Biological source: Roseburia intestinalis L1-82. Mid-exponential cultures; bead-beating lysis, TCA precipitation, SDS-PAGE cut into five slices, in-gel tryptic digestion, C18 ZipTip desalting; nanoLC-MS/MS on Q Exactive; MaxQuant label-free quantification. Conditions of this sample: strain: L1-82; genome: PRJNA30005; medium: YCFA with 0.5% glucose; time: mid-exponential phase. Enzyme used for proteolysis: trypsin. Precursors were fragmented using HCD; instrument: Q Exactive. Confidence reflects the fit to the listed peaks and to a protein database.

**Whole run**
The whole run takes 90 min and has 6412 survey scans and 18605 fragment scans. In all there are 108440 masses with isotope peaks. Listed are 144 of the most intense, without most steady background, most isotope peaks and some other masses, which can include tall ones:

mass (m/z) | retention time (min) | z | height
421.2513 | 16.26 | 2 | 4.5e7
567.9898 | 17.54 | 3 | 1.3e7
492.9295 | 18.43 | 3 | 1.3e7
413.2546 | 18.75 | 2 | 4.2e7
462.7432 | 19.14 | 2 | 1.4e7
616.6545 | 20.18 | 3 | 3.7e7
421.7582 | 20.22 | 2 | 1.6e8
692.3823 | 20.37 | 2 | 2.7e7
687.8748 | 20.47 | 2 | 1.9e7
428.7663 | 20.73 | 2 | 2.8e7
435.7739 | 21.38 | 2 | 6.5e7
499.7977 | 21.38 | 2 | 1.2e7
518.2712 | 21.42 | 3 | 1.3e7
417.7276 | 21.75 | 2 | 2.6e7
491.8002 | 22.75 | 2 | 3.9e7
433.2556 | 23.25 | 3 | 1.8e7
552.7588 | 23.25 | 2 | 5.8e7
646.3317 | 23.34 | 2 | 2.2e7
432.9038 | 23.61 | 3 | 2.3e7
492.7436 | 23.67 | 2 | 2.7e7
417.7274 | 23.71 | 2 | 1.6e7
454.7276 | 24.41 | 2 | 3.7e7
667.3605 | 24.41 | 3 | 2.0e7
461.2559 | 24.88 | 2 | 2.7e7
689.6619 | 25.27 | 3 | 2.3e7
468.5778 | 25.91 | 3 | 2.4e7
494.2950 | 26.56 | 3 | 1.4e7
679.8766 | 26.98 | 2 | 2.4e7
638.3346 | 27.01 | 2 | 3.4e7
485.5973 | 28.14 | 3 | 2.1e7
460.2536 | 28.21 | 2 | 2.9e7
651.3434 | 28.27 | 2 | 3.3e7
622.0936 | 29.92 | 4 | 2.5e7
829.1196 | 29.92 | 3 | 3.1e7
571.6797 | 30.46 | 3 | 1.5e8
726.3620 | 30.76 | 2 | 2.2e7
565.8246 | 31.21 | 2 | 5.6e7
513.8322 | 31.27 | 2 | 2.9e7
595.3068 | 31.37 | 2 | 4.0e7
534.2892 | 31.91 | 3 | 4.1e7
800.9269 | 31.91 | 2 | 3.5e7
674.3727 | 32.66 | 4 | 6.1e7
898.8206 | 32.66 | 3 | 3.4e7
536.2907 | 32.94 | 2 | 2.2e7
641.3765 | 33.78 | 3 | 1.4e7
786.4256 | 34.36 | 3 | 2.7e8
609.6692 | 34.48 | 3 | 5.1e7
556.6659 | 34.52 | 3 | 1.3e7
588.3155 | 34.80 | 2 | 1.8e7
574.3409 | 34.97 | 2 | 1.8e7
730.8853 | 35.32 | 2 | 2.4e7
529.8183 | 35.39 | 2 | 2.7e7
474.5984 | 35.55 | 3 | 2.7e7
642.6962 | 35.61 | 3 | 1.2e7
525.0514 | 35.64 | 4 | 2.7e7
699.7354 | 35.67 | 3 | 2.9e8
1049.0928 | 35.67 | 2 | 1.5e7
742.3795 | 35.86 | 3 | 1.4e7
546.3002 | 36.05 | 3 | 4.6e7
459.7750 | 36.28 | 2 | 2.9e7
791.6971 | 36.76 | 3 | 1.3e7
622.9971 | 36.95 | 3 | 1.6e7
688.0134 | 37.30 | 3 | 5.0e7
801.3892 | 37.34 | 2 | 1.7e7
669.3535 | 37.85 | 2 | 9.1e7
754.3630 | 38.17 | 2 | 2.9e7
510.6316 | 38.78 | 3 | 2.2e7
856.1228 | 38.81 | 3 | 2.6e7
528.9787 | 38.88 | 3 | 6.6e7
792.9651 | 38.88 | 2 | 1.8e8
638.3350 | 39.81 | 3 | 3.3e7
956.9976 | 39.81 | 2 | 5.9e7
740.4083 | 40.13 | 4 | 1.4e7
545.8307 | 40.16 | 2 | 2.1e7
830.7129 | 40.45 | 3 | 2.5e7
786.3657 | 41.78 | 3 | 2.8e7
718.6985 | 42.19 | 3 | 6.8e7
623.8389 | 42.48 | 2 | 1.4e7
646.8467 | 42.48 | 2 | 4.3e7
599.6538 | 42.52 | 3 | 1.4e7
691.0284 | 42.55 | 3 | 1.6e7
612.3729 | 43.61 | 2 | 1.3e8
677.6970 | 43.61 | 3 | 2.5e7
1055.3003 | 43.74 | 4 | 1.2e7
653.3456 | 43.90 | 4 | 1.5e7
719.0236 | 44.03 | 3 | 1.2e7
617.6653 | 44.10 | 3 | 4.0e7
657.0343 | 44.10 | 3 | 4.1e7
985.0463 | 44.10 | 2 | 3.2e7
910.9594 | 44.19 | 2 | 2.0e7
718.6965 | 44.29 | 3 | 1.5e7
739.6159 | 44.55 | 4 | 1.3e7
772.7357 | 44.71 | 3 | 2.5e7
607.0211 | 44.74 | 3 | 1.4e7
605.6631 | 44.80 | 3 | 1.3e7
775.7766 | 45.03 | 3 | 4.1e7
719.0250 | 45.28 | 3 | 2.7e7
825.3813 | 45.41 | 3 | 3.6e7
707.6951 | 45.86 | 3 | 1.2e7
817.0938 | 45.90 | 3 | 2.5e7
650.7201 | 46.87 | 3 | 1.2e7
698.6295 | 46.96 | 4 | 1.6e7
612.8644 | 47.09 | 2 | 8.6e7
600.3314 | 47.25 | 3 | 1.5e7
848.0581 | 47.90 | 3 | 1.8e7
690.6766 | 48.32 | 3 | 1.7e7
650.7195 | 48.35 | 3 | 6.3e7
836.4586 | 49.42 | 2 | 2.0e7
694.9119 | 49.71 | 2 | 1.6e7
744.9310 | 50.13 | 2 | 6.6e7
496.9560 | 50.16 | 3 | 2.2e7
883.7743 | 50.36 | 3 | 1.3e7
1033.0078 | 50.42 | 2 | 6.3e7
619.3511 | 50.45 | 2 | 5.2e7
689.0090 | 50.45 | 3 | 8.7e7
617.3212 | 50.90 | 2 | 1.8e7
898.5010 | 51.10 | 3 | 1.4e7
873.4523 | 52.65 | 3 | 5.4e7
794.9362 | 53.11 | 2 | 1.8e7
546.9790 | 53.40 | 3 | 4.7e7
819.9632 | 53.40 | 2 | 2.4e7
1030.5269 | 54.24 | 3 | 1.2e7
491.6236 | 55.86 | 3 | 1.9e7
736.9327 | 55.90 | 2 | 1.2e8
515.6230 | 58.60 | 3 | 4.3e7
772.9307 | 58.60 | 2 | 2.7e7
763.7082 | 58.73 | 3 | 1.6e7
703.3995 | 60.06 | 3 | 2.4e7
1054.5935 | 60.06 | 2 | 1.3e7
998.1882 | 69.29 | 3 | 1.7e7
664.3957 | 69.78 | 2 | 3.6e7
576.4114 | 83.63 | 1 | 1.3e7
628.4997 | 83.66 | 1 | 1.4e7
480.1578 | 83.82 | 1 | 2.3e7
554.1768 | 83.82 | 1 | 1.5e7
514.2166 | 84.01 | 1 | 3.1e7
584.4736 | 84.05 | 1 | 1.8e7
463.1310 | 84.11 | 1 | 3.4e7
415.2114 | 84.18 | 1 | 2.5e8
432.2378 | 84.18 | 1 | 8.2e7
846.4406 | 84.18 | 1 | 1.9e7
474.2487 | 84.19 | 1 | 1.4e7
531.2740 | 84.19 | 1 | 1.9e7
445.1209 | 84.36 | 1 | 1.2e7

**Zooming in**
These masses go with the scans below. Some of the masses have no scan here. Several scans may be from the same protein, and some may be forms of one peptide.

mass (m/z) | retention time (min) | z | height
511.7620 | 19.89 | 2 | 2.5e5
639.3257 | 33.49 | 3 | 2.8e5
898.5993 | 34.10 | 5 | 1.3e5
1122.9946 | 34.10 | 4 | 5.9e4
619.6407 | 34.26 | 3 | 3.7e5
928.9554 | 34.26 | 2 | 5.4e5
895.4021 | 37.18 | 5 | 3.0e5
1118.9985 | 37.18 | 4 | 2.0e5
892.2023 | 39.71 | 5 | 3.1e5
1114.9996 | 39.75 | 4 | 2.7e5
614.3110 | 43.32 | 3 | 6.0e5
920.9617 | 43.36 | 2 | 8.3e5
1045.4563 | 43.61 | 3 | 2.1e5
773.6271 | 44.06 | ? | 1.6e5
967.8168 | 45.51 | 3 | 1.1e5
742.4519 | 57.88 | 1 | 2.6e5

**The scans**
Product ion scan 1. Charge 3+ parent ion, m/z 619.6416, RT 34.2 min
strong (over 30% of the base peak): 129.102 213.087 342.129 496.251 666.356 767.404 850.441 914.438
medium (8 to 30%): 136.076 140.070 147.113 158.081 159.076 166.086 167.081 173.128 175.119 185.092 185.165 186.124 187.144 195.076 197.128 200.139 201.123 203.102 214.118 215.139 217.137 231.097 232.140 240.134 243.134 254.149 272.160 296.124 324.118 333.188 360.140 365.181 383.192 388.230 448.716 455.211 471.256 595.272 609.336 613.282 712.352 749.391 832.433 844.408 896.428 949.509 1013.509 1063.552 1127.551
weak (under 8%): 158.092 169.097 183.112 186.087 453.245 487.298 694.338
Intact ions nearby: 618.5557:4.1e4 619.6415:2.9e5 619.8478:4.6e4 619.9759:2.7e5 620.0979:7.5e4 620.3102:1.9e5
Fragment annotation: 175.119 y(1) +R; 232.140 y(2) +G; 333.188 y(3) +T; 496.251 y(4) +Y; 609.336 y(5) +I; 666.356 y(6) +G; 767.404 y(7) +T; 914.438 y(8) +M[Oxidation]; 1013.509 y(9) +V; 1127.551 y(10) +N; 749.391 y(14)^2; 231.097 b(2) +ET; 360.140 b(3) +E; 844.408 b(8); 158.092 y(1)-NH3; 850.441 y(8)-CH4SO; 896.428 y(8)-H2O; 448.716 y(8)-H2O^2; 949.509 y(9)-CH4SO; 1063.552 y(10)-CH4SO; 213.087 b(2)-H2O; 342.129 b(3)-H2O; 455.211 b(4)-H2O; 613.282 b(6)-H2O; 712.352 b(7)-H2O; 203.102 a(2); 159.076 int. GT; 173.128 int. TV-CO; 183.112 int. TV-H2O; 186.124 int. VN-CO; 201.123 int. TV; 214.118 int. VN; 215.139 int. EL-CO; 243.134 int. EL; 254.149 int. LGT-H2O; 272.160 int. LGT; 136.076 Imm-Y
Call: ETELGTVNVM[Oxidation]TGIYTGR, probability 0.99
Protein: Phosphoenolpyruvate carboxykinase (ATP) (pckA, C7GDF5)

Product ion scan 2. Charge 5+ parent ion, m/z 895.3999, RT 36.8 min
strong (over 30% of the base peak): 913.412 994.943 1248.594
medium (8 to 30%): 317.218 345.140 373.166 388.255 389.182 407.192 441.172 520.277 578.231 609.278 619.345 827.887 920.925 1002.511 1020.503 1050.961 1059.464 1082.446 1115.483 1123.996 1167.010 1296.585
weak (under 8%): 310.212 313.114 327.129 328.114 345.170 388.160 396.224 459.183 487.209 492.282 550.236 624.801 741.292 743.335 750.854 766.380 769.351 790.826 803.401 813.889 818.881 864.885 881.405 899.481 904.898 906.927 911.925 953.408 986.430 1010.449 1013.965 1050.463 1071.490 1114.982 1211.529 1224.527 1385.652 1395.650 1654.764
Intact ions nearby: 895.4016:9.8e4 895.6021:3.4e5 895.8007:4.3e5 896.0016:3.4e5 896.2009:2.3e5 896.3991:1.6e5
Fragment annotation: 317.218 y(3) +AVK; 388.255 y(4) +A; 1020.503 y(9); 1248.594 y(11) +PM; 624.801 y(11)^2; 1385.652 y(12) +H; 864.885 y(15)^2 +NDN; 913.412 y(16)^2 +P; 609.278 y(16)^3; 994.943 y(17)^2 +Y; 1059.464 y(18)^2 +E; 1167.010 y(20)^2 +SQ; 407.192 b(3) +DKY; 520.277 b(4) +I; 619.345 b(5) +V; 766.380 b(6) +M[Oxidation]; 881.405 b(7) +D; 1010.449 b(8) +E; 1211.529 b(10) +NS; 1654.764 b(14); 827.887 b(14)^2; 920.925 b(15)^2 +W; 1013.965 b(16)^2 +W; 743.335 b(18)^3 +NS; 904.898 y(16)-NH3^2; 986.430 y(17)-NH3^2; 1050.463 y(18)-H2O^2; 1050.961 y(18)-NH3^2; 1114.982 y(19)-NH3^2; 389.182 b(3)-H2O; 769.351 b(13)-H2O^2; 818.881 b(14)-H2O^2; 911.925 b(15)-H2O^2; 492.282 a(4); 327.129 int. PND; 345.140 int. SQE; 345.170 int. WW-CO; 373.166 int. WW; 388.160 int. WNS; 441.172 int. PNDN; 459.183 int. NSQE; 487.209 int. WWN; 578.231 int. PNDNH; 1115.483 y(19)-NH3^2 iso1
Call: DKYIVM[Oxidation]DENSKDTVWWNSQEYPNDNHPMSEETWAAVK, probability 0.99
Protein: Phosphoenolpyruvate carboxykinase (ATP) (pckA, C7GDF5)

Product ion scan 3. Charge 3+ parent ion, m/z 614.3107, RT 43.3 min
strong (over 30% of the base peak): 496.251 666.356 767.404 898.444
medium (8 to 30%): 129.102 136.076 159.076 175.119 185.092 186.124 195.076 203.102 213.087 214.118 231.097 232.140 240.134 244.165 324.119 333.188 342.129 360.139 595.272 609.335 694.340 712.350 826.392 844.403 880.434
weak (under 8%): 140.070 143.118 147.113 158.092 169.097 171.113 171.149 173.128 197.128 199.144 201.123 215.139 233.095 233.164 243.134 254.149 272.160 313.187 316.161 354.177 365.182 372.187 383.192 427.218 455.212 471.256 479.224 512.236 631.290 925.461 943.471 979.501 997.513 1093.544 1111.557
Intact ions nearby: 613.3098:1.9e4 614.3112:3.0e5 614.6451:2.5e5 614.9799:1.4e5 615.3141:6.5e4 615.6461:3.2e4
Against scan 1, the neutral mass is about 15.99 Da lighter. Shared peaks include that scan's b(8), y(1), y(2), y(3), y(4), y(5), y(6) and y(7). Shifted by that mass: scan 1's y(8) to 898.444, y(9) to 997.513, y(10) to 1111.557.
Fragment annotation: 175.119 y(1) +R; 232.140 y(2) +G; 333.188 y(3) +T; 496.251 y(4) +Y; 609.335 y(5) +I; 666.356 y(6) +G; 767.404 y(7) +T; 898.444 y(8) +M; 997.513 y(9) +V; 1111.557 y(10) +N; 231.097 b(2) +ET; 360.139 b(3) +E; 631.290 b(6) +LGT; 844.403 b(8) +VN; 943.471 b(9) +V; 158.092 y(1)-NH3; 316.161 y(3)-NH3; 479.224 y(4)-NH3; 880.434 y(8)-H2O; 979.501 y(9)-H2O; 1093.544 y(10)-H2O; 213.087 b(2)-H2O; 342.129 b(3)-H2O; 455.212 b(4)-H2O; 512.236 b(5)-H2O; 712.350 b(7)-H2O; 826.392 b(8)-H2O; 925.461 b(9)-H2O; 203.102 a(2); 143.118 int. LG-CO; 159.076 int. GT; 171.113 int. LG; 173.128 int. TV-CO; 186.124 int. VN-CO; 201.123 int. TV; 214.118 int. VN; 215.139 int. EL-CO; 233.095 int. MT; 243.134 int. EL; 254.149 int. LGT-H2O; 272.160 int. LGT; 313.187 int. VNV; 372.187 int. GTVN; 136.076 Imm-Y
Call: ETELGTVNVMTGIYTGR, probability 0.99
Protein: Phosphoenolpyruvate carboxykinase (ATP) (pckA, C7GDF5)

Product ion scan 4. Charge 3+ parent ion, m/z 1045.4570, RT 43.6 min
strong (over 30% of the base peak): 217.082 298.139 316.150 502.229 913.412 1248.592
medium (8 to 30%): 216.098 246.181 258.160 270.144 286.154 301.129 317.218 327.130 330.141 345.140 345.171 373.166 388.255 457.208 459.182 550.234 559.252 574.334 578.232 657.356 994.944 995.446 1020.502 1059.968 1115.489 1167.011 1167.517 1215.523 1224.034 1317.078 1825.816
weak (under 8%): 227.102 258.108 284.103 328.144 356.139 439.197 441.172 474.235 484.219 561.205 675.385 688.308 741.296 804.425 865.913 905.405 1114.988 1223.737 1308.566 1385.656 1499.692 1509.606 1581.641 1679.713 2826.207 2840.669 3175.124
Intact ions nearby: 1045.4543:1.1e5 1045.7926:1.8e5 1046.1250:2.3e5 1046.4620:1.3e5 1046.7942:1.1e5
Against scan 2, the neutral mass is about 1338.61 Da lighter. The peaks in common include that scan's y(3), y(4), y(9), y(11), y(12), y(16)^2, y(17)^2 and y(20)^2. Shifted by that mass: that scan's b(14) to 316.150 (b(3) here).
Fragment annotation: 246.181 y(2) +VK; 317.218 y(3) +A; 388.255 y(4) +A; 574.334 y(5) +W; 675.385 y(6) +T; 804.425 y(7) +E; 1020.502 y(9) +SE; 1248.592 y(11) +PM; 1385.656 y(12) +H; 1499.692 y(13) +N; 1825.816 y(16) +PND; 913.412 y(16)^2; 994.944 y(17)^2 +Y; 1167.011 y(20)^2 +SQE; 1224.034 y(21)^2 +N; 1317.078 y(22)^2 +W; 217.082 b(2) +DT; 316.150 b(3) +V; 502.229 b(4) +W; 688.308 b(5) +W; 1114.988 y(19)-NH3^2; 1215.523 y(21)-NH3^2; 1308.566 y(22)-NH3^2; 298.139 b(3)-H2O; 484.219 b(4)-H2O; 474.235 a(4); 216.098 int. SQ; 258.108 int. QE; 258.160 int. VW-CO; 286.154 int. VW; 301.129 int. WN; 327.130 int. PND; 330.141 int. NSQ; 345.140 int. SQE; 345.171 int. WW-CO; 373.166 int. WW; 441.172 int. PNDN; 459.182 int. NSQE; 578.232 int. PNDNH; 995.446 y(17)^2 iso1; 1115.489 y(19)-NH3^2 iso1; 1167.517 y(20)^2 iso1
Call: DTVWWNSQEYPNDNHPMSEETWAAVK, probability 0.99
Protein: Phosphoenolpyruvate carboxykinase (ATP) (pckA, C7GDF5)

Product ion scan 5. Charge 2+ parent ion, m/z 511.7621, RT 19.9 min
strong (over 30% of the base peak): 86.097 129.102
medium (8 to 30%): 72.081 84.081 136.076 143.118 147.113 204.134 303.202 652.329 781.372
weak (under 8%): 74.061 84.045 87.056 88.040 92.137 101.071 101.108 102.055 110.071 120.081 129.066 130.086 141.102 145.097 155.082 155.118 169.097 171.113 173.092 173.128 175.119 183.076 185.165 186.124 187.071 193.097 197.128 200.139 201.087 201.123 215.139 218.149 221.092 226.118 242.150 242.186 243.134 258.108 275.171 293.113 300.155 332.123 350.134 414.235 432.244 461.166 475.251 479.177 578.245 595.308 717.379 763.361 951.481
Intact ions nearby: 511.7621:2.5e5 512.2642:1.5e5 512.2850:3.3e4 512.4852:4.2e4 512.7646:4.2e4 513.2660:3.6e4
Fragment annotation: 147.113 y(1) +K; 204.134 y(2) +G; 303.202 y(3) +V; 432.244 y(4) +E; 595.308 y(5) +Y; 652.329 y(6) +G; 781.372 y(7) +E; 951.481 y(9) +GL; 129.066 b(2) +AG; 242.150 b(3) +L; 129.102 y(1)-H2O; 130.086 y(1)-NH3; 186.124 y(2)-H2O; 414.235 y(4)-H2O; 763.361 y(7)-H2O; 101.071 a(2); 143.118 int. GL-CO; 171.113 int. GL; 187.071 int. EG; 193.097 int. GY-CO; 215.139 int. LE-CO; 221.092 int. GY; 243.134 int. LE; 293.113 int. YE; 300.155 int. GLE; 332.123 int. EGY-H2O; 350.134 int. EGY; 479.177 int. EGYE; 72.081 Imm-V; 84.045 Imm-E-H2O; 84.081 Imm-K-NH3; 86.097 Imm-L/I; 101.108 Imm-K; 102.055 Imm-E; 136.076 Imm-Y
Call: AGLEGYEVGK, probability 0.99
Protein: Phosphoenolpyruvate carboxykinase (ATP) (pckA, C7GDF5)

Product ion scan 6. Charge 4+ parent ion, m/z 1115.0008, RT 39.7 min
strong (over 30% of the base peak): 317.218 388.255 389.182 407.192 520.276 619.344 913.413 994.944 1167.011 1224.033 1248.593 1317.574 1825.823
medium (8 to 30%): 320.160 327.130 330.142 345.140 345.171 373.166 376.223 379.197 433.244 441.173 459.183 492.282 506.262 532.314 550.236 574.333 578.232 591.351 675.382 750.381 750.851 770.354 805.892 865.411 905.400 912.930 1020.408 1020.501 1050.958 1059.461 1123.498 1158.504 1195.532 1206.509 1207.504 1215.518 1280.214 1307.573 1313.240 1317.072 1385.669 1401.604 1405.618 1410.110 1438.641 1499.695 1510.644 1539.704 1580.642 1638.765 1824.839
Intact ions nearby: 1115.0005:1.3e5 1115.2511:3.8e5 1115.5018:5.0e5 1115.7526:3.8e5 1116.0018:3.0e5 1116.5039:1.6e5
Against scan 2, this peptide measures about 15.99 Da lighter. Recurring here: scan 2's y(3), y(4), y(9), y(11), y(16)^2, y(17)^2, y(18)^2 and y(20)^2. Moved by the same mass, divided by the ion's charge: that scan's b(6) to 750.381, b(7) to 865.411, b(10) to 1195.532, b(14) to 1638.765, b(15)^2 to 912.930.
Fragment annotation: 317.218 y(3) +AVK; 388.255 y(4) +A; 574.333 y(5) +W; 675.382 y(6) +T; 1020.501 y(9) +SEE; 1248.593 y(11) +PM; 1499.695 y(13) +NH; 1825.823 y(16) +PND; 913.413 y(16)^2; 994.944 y(17)^2 +Y; 1059.461 y(18)^2 +E; 1123.498 y(19)^2 +Q; 1167.011 y(20)^2 +S; 1224.033 y(21)^2 +N; 1317.072 y(22)^2 +W; 1410.110 y(23)^2 +W; 1280.214 y(32)^3; 1313.240 y(33)^3 +V; 407.192 b(3) +DKY; 520.276 b(4) +I; 619.344 b(5) +V; 750.381 b(6) +M; 865.411 b(7) +D; 1195.532 b(10) +ENS; 1438.641 b(12) +KD; 1539.704 b(13) +T; 770.354 b(13)^2; 1638.765 b(14) +V; 1824.839 b(15) +W; 912.930 b(15)^2; 1050.958 y(18)-NH3^2; 1158.504 y(20)-NH3^2; 1215.518 y(21)-NH3^2; 1401.604 y(23)-NH3^2; 389.182 b(3)-H2O; 1307.573 b(21)-H2O^2; 379.197 a(3); 492.282 a(4); 591.351 a(5); 327.130 int. PND; 330.142 int. NSQ; 345.140 int. SQE; 345.171 int. WW-CO; 373.166 int. WW; 376.223 int. YIV; 441.173 int. PNDN; 459.183 int. NSQE; 578.232 int. PNDNH; 1317.574 y(22)^2 iso1
Call: DKYIVMDENSKDTVWWNSQEYPNDNHPMSEETWAAVK, probability 0.99
Protein: Phosphoenolpyruvate carboxykinase (ATP) (pckA, C7GDF5)

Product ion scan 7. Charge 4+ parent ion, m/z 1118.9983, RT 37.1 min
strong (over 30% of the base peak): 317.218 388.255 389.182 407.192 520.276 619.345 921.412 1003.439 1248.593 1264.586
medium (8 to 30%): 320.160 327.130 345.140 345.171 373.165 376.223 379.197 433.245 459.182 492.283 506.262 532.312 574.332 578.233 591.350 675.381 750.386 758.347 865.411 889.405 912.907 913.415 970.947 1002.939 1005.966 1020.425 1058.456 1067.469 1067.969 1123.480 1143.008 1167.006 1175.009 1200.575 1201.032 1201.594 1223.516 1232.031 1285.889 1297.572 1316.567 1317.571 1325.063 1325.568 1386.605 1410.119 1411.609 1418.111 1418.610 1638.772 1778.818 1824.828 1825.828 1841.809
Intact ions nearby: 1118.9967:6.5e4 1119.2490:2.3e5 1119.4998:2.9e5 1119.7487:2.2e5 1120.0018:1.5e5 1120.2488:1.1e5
Same neutral mass as scan 2, in a different charge state and at about the same time. A modification may sit on another residue here, which would move the fragments between the two sites. Shared peaks include scan 2's b(3), b(4), b(5), y(3) and y(4).
Fragment annotation: 317.218 y(3) +AVK; 388.255 y(4) +A; 574.332 y(5) +W; 675.381 y(6) +T; 1264.586 y(11); 758.347 y(13)^2 +NH; 1841.809 y(16) +PND; 921.412 y(16)^2; 1002.939 y(17)^2 +Y; 1067.469 y(18)^2 +E; 1175.009 y(20)^2 +SQ; 1232.031 y(21)^2 +N; 1325.063 y(22)^2 +W; 1418.111 y(23)^2 +W; 407.192 b(3) +DKY; 520.276 b(4) +I; 619.345 b(5) +V; 750.386 b(6) +M; 865.411 b(7) +D; 1638.772 b(14); 1824.828 b(15) +W; 1005.966 b(16)^2 +W; 889.405 y(16)-CH4SO^2; 970.947 y(17)-CH4SO^2; 1058.456 y(18)-H2O^2; 1143.008 y(20)-CH4SO^2; 1223.516 y(21)-NH3^2; 389.182 b(3)-H2O; 379.197 a(3); 492.283 a(4); 591.350 a(5); 327.130 int. PND; 345.140 int. SQE; 345.171 int. WW-CO; 373.165 int. WW; 376.223 int. YIV; 459.182 int. NSQE; 578.233 int. PNDNH; 1003.439 y(17)^2 iso1; 1067.969 y(18)^2 iso1; 1325.568 y(22)^2 iso1; 1418.610 y(23)^2 iso1
Call: DKYIVMDENSKDTVWWNSQEYPNDNHPM[Oxidation]SEETWAAVK, probability 0.99
Protein: Phosphoenolpyruvate carboxykinase (ATP) (pckA, C7GDF5)

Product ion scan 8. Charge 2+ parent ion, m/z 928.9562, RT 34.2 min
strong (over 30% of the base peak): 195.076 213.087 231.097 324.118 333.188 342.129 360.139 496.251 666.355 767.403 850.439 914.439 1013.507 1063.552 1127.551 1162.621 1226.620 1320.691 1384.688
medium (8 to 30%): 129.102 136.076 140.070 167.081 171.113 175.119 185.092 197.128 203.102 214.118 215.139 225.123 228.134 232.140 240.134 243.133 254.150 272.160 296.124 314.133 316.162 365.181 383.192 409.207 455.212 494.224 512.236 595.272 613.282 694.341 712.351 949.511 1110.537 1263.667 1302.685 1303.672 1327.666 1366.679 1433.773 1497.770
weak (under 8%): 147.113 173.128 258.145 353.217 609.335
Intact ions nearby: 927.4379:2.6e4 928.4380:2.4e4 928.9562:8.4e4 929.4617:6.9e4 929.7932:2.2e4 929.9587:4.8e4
Same neutral mass as scan 1, at another charge and at about the same time. Recurring here: scan 1's y(3), y(4), y(5), y(6), y(7), y(8), y(9) and y(10).
Fragment annotation: 175.119 y(1) +R; 232.140 y(2) +G; 333.188 y(3) +T; 496.251 y(4) +Y; 609.335 y(5) +I; 666.355 y(6) +G; 767.403 y(7) +T; 914.439 y(8) +M[Oxidation]; 1013.507 y(9) +V; 1127.551 y(10) +N; 1226.620 y(11) +V; 1327.666 y(12) +T; 1384.688 y(13) +G; 1497.770 y(14) +L; 231.097 b(2) +ET; 360.139 b(3) +E; 316.162 y(3)-NH3; 850.439 y(8)-CH4SO; 949.511 y(9)-CH4SO; 1063.552 y(10)-CH4SO; 1162.621 y(11)-CH4SO; 1263.667 y(12)-CH4SO; 1320.691 y(13)-CH4SO; 1366.679 y(13)-H2O; 1433.773 y(14)-CH4SO; 213.087 b(2)-H2O; 342.129 b(3)-H2O; 455.212 b(4)-H2O; 512.236 b(5)-H2O; 613.282 b(6)-H2O; 712.351 b(7)-H2O; 203.102 a(2); 171.113 int. LG; 214.118 int. VN; 215.139 int. EL-CO; 225.123 int. EL-H2O; 240.134 int. GTV-H2O; 243.133 int. EL; 254.150 int. LGT-H2O; 258.145 int. GTV; 272.160 int. LGT; 136.076 Imm-Y
Call: ETELGTVNVM[Oxidation]TGIYTGR, probability 0.99
Protein: Phosphoenolpyruvate carboxykinase (ATP) (pckA, C7GDF5)

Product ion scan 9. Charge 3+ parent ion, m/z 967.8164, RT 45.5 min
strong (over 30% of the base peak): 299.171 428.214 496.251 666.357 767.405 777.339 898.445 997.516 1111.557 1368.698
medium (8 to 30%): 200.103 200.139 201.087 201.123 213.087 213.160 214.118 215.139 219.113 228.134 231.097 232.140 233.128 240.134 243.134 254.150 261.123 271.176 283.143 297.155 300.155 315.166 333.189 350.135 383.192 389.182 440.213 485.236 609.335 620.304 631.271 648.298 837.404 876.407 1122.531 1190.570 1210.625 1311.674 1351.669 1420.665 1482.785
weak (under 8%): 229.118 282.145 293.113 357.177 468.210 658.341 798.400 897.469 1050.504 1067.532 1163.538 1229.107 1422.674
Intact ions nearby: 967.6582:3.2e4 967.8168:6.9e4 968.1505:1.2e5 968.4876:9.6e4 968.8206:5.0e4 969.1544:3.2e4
Relative to scan 3, the neutral mass is about 1060.52 Da heavier. The peaks in common include that scan's y(3), y(4), y(5), y(6), y(7), y(8), y(9) and y(10). Shifted by that mass: that scan's b(3) to 1420.665 (b(13) here).
Fragment annotation: 232.140 y(2) +GR; 333.189 y(3) +T; 496.251 y(4) +Y; 609.335 y(5) +I; 666.357 y(6) +G; 767.405 y(7) +T; 898.445 y(8) +M; 997.516 y(9) +V; 1111.557 y(10) +N; 1210.625 y(11) +V; 1311.674 y(12) +T; 1368.698 y(13) +G; 299.171 b(3) +[Carbamidomethyl]-AGL; 428.214 b(4) +E; 485.236 b(5) +G; 648.298 b(6) +Y; 777.339 b(7) +E; 876.407 b(8) +V; 1190.570 b(11) +GKE; 1420.665 b(13) +TE; 1351.669 y(13)-NH3; 1229.107 y(23)-NH3^2; 837.404 b(16)-H2O^2; 271.176 a(3); 620.304 a(6); 201.123 int. TV; 213.087 int. ET-H2O; 214.118 int. VN; 215.139 int. LE-CO; 229.118 int. EV; 231.097 int. ET; 243.134 int. LE; 282.145 int. GLE-H2O; 293.113 int. YE; 297.155 int. GKE-H2O; 300.155 int. GLE; 315.166 int. GKE; 350.135 int. EGY; 357.177 int. GLEG
Call: [Carbamidomethyl]-AGLEGYEVGKETELGTVNVMTGIYTGR, probability 0.75
Protein: Phosphoenolpyruvate carboxykinase (ATP) (pckA, C7GDF5), if the peptide is right

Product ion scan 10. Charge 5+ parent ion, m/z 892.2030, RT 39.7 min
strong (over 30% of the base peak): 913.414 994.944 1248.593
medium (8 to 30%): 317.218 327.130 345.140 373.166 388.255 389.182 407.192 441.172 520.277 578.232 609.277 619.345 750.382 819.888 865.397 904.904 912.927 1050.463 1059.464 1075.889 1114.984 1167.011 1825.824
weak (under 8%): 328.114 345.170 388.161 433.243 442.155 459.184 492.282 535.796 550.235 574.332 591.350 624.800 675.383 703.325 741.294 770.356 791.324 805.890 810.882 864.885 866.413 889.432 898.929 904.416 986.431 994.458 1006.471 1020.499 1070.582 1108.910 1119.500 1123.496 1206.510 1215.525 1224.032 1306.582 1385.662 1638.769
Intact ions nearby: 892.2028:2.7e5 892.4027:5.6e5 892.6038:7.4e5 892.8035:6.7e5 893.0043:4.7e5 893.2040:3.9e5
The same neutral mass as scan 6, at another charge and at about the same time. Shared peaks include scan 6's y(11), y(16), y(16)^2, y(17)^2, y(18)^2, y(19)^2, y(20)^2 and y(21)^2.
Fragment annotation: 317.218 y(3) +AVK; 388.255 y(4) +A; 574.332 y(5) +W; 675.383 y(6) +T; 1020.499 y(9) +SEE; 1248.593 y(11) +PM; 624.800 y(11)^2; 1385.662 y(12) +H; 864.885 y(15)^2 +NDN; 1825.824 y(16) +P; 913.414 y(16)^2; 609.277 y(16)^3; 994.944 y(17)^2 +Y; 1059.464 y(18)^2 +E; 1123.496 y(19)^2 +Q; 1167.011 y(20)^2 +S; 1224.032 y(21)^2 +N; 407.192 b(3) +DKY; 520.277 b(4) +I; 619.345 b(5) +V; 750.382 b(6) +M; 994.458 b(8) +DE; 770.356 b(13)^2; 1638.769 b(14) +V; 819.888 b(14)^2; 912.927 b(15)^2 +W; 904.904 y(16)-NH3^2; 986.431 y(17)-NH3^2; 1050.463 y(18)-H2O^2; 1114.984 y(19)-NH3^2; 1215.525 y(21)-NH3^2; 389.182 b(3)-H2O; 810.882 b(14)-H2O^2; 904.416 b(15)-NH3^2; 492.282 a(4); 591.350 a(5); 327.130 int. PND; 345.140 int. SQE; 345.170 int. WW-CO; 373.166 int. WW; 388.161 int. WNS; 441.172 int. PNDN; 459.184 int. NSQE; 578.232 int. PNDNH
Call: DKYIVMDENSKDTVWWNSQEYPNDNHPMSEETWAAVK, probability 0.99
Protein: Phosphoenolpyruvate carboxykinase (ATP) (pckA, C7GDF5)

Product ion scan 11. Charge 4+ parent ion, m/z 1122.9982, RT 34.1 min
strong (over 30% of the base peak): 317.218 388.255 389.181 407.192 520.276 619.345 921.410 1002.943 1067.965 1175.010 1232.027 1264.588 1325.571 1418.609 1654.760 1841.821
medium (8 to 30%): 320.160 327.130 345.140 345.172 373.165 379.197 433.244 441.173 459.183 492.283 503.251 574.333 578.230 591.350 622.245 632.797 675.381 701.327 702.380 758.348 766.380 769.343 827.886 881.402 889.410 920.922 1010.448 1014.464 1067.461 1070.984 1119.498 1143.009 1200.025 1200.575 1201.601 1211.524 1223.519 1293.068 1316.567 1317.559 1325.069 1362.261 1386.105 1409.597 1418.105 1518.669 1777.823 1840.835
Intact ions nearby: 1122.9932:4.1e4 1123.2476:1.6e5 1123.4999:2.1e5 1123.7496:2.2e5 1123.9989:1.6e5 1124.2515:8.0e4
Compared with scan 7, the neutral mass is about 16.00 Da heavier. Recurring here: scan 7's y(16), y(16)^2, y(17)^2, y(18)^2, y(20)^2, y(21)^2, y(22)^2 and y(23)^2. Moved by the same mass: scan 7's b(6) to 766.380, b(7) to 881.402, b(14) to 1654.760, b(15) to 1840.835.
Fragment annotation: 317.218 y(3) +AVK; 388.255 y(4) +A; 574.333 y(5) +W; 675.381 y(6) +T; 1264.588 y(11); 632.797 y(11)^2; 701.327 y(12)^2 +H; 758.348 y(13)^2 +N; 1841.821 y(16) +PND; 921.410 y(16)^2; 1002.943 y(17)^2 +Y; 1067.461 y(18)^2 +E; 1175.010 y(20)^2 +SQ; 1232.027 y(21)^2 +N; 1325.069 y(22)^2 +W; 1418.105 y(23)^2 +W; 407.192 b(3) +DKY; 520.276 b(4) +I; 619.345 b(5) +V; 766.380 b(6) +M[Oxidation]; 881.402 b(7) +D; 1010.448 b(8) +E; 1211.524 b(10) +NS; 1654.760 b(14); 827.886 b(14)^2; 1840.835 b(15) +W; 920.922 b(15)^2; 1070.984 b(17)^2 +WN; 1777.823 y(16)-CH4SO; 889.410 y(16)-CH4SO^2; 1143.009 y(20)-CH4SO^2; 1200.025 y(21)-CH4SO^2; 1223.519 y(21)-NH3^2; 1293.068 y(22)-CH4SO^2; 1386.105 y(23)-CH4SO^2; 1409.597 y(23)-NH3^2; 389.181 b(3)-H2O; 503.251 b(4)-NH3; 702.380 b(6)-CH4SO; 769.343 b(13)-H2O^2; 379.197 a(3); 492.283 a(4); 591.350 a(5); 327.130 int. PND; 345.140 int. SQE; 345.172 int. WW-CO; 373.165 int. WW; 441.173 int. PNDN; 459.183 int. NSQE; 578.230 int. PNDNH; 1067.965 y(18)^2 iso1; 1325.571 y(22)^2 iso1; 1418.609 y(23)^2 iso1
Call: DKYIVM[Oxidation]DENSKDTVWWNSQEYPNDNHPM[Oxidation]SEETWAAVK, probability 0.99
Protein: Phosphoenolpyruvate carboxykinase (ATP) (pckA, C7GDF5)

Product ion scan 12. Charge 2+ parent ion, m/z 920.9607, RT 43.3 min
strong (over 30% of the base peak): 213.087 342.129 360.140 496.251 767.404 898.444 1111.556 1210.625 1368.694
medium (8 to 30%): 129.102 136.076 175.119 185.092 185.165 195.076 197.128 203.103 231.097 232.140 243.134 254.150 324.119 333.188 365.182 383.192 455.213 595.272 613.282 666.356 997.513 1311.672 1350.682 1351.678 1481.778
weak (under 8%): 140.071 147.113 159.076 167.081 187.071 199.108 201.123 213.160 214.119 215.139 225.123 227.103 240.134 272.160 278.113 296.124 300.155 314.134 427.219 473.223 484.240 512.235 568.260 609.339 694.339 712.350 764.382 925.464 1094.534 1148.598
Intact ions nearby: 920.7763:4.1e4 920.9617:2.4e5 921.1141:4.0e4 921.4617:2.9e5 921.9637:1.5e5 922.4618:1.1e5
Same neutral mass as scan 3, at another charge and at about the same time. The peaks in common include that scan's y(3), y(4), y(5), y(6), y(7), y(8), y(9) and y(10).
Fragment annotation: 175.119 y(1) +R; 232.140 y(2) +G; 333.188 y(3) +T; 496.251 y(4) +Y; 609.339 y(5) +I; 666.356 y(6) +G; 767.404 y(7) +T; 898.444 y(8) +M; 997.513 y(9) +V; 1111.556 y(10) +N; 1210.625 y(11) +V; 1311.672 y(12) +T; 1368.694 y(13) +G; 1481.778 y(14) +L; 231.097 b(2) +ET; 360.140 b(3) +E; 473.223 b(4) +L; 1094.534 y(10)-NH3; 1350.682 y(13)-H2O; 1351.678 y(13)-NH3; 213.087 b(2)-H2O; 342.129 b(3)-H2O; 455.213 b(4)-H2O; 512.235 b(5)-H2O; 613.282 b(6)-H2O; 712.350 b(7)-H2O; 925.464 b(9)-H2O; 203.103 a(2); 159.076 int. GT; 201.123 int. TV; 214.119 int. VN; 215.139 int. EL-CO; 225.123 int. EL-H2O; 243.134 int. EL; 254.150 int. LGT-H2O; 272.160 int. LGT; 300.155 int. ELG; 136.076 Imm-Y
Call: ETELGTVNVMTGIYTGR, probability 0.99
Protein: Phosphoenolpyruvate carboxykinase (ATP) (pckA, C7GDF5)

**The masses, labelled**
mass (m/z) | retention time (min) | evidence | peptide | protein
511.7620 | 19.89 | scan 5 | AGLEGYEVGK | pckA
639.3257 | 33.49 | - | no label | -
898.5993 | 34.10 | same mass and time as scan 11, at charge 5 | DKYIVM[Oxidation]DENSKDTVWWNSQEYPNDNHPM[Oxidation]SEETWAAVK | pckA
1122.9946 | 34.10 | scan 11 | DKYIVM[Oxidation]DENSKDTVWWNSQEYPNDNHPM[Oxidation]SEETWAAVK | pckA
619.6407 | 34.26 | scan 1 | ETELGTVNVM[Oxidation]TGIYTGR | pckA
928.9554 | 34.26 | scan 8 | ETELGTVNVM[Oxidation]TGIYTGR | pckA
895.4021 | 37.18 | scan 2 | DKYIVM[Oxidation]DENSKDTVWWNSQEYPNDNHPMSEETWAAVK | pckA
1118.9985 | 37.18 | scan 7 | DKYIVMDENSKDTVWWNSQEYPNDNHPM[Oxidation]SEETWAAVK | pckA
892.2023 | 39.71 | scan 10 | DKYIVMDENSKDTVWWNSQEYPNDNHPMSEETWAAVK | pckA
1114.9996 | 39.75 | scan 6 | DKYIVMDENSKDTVWWNSQEYPNDNHPMSEETWAAVK | pckA
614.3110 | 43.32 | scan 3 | ETELGTVNVMTGIYTGR | pckA
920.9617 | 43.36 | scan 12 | ETELGTVNVMTGIYTGR | pckA
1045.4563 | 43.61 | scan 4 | DTVWWNSQEYPNDNHPMSEETWAAVK | pckA
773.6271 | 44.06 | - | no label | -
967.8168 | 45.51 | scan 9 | [Carbamidomethyl]-AGLEGYEVGKETELGTVNVMTGIYTGR (uncertain) | pckA, if the peptide is right
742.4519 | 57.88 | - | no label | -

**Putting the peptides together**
- Scans 1, 2, 3, 4, 5, 6, 7, 8, 10, 11 and 12: 4 peptides of Phosphoenolpyruvate carboxykinase (ATP) (pckA, C7GDF5). These scans cover residues 33-59 and 63-99 of its 534 residues. Scan 9 may belong here too.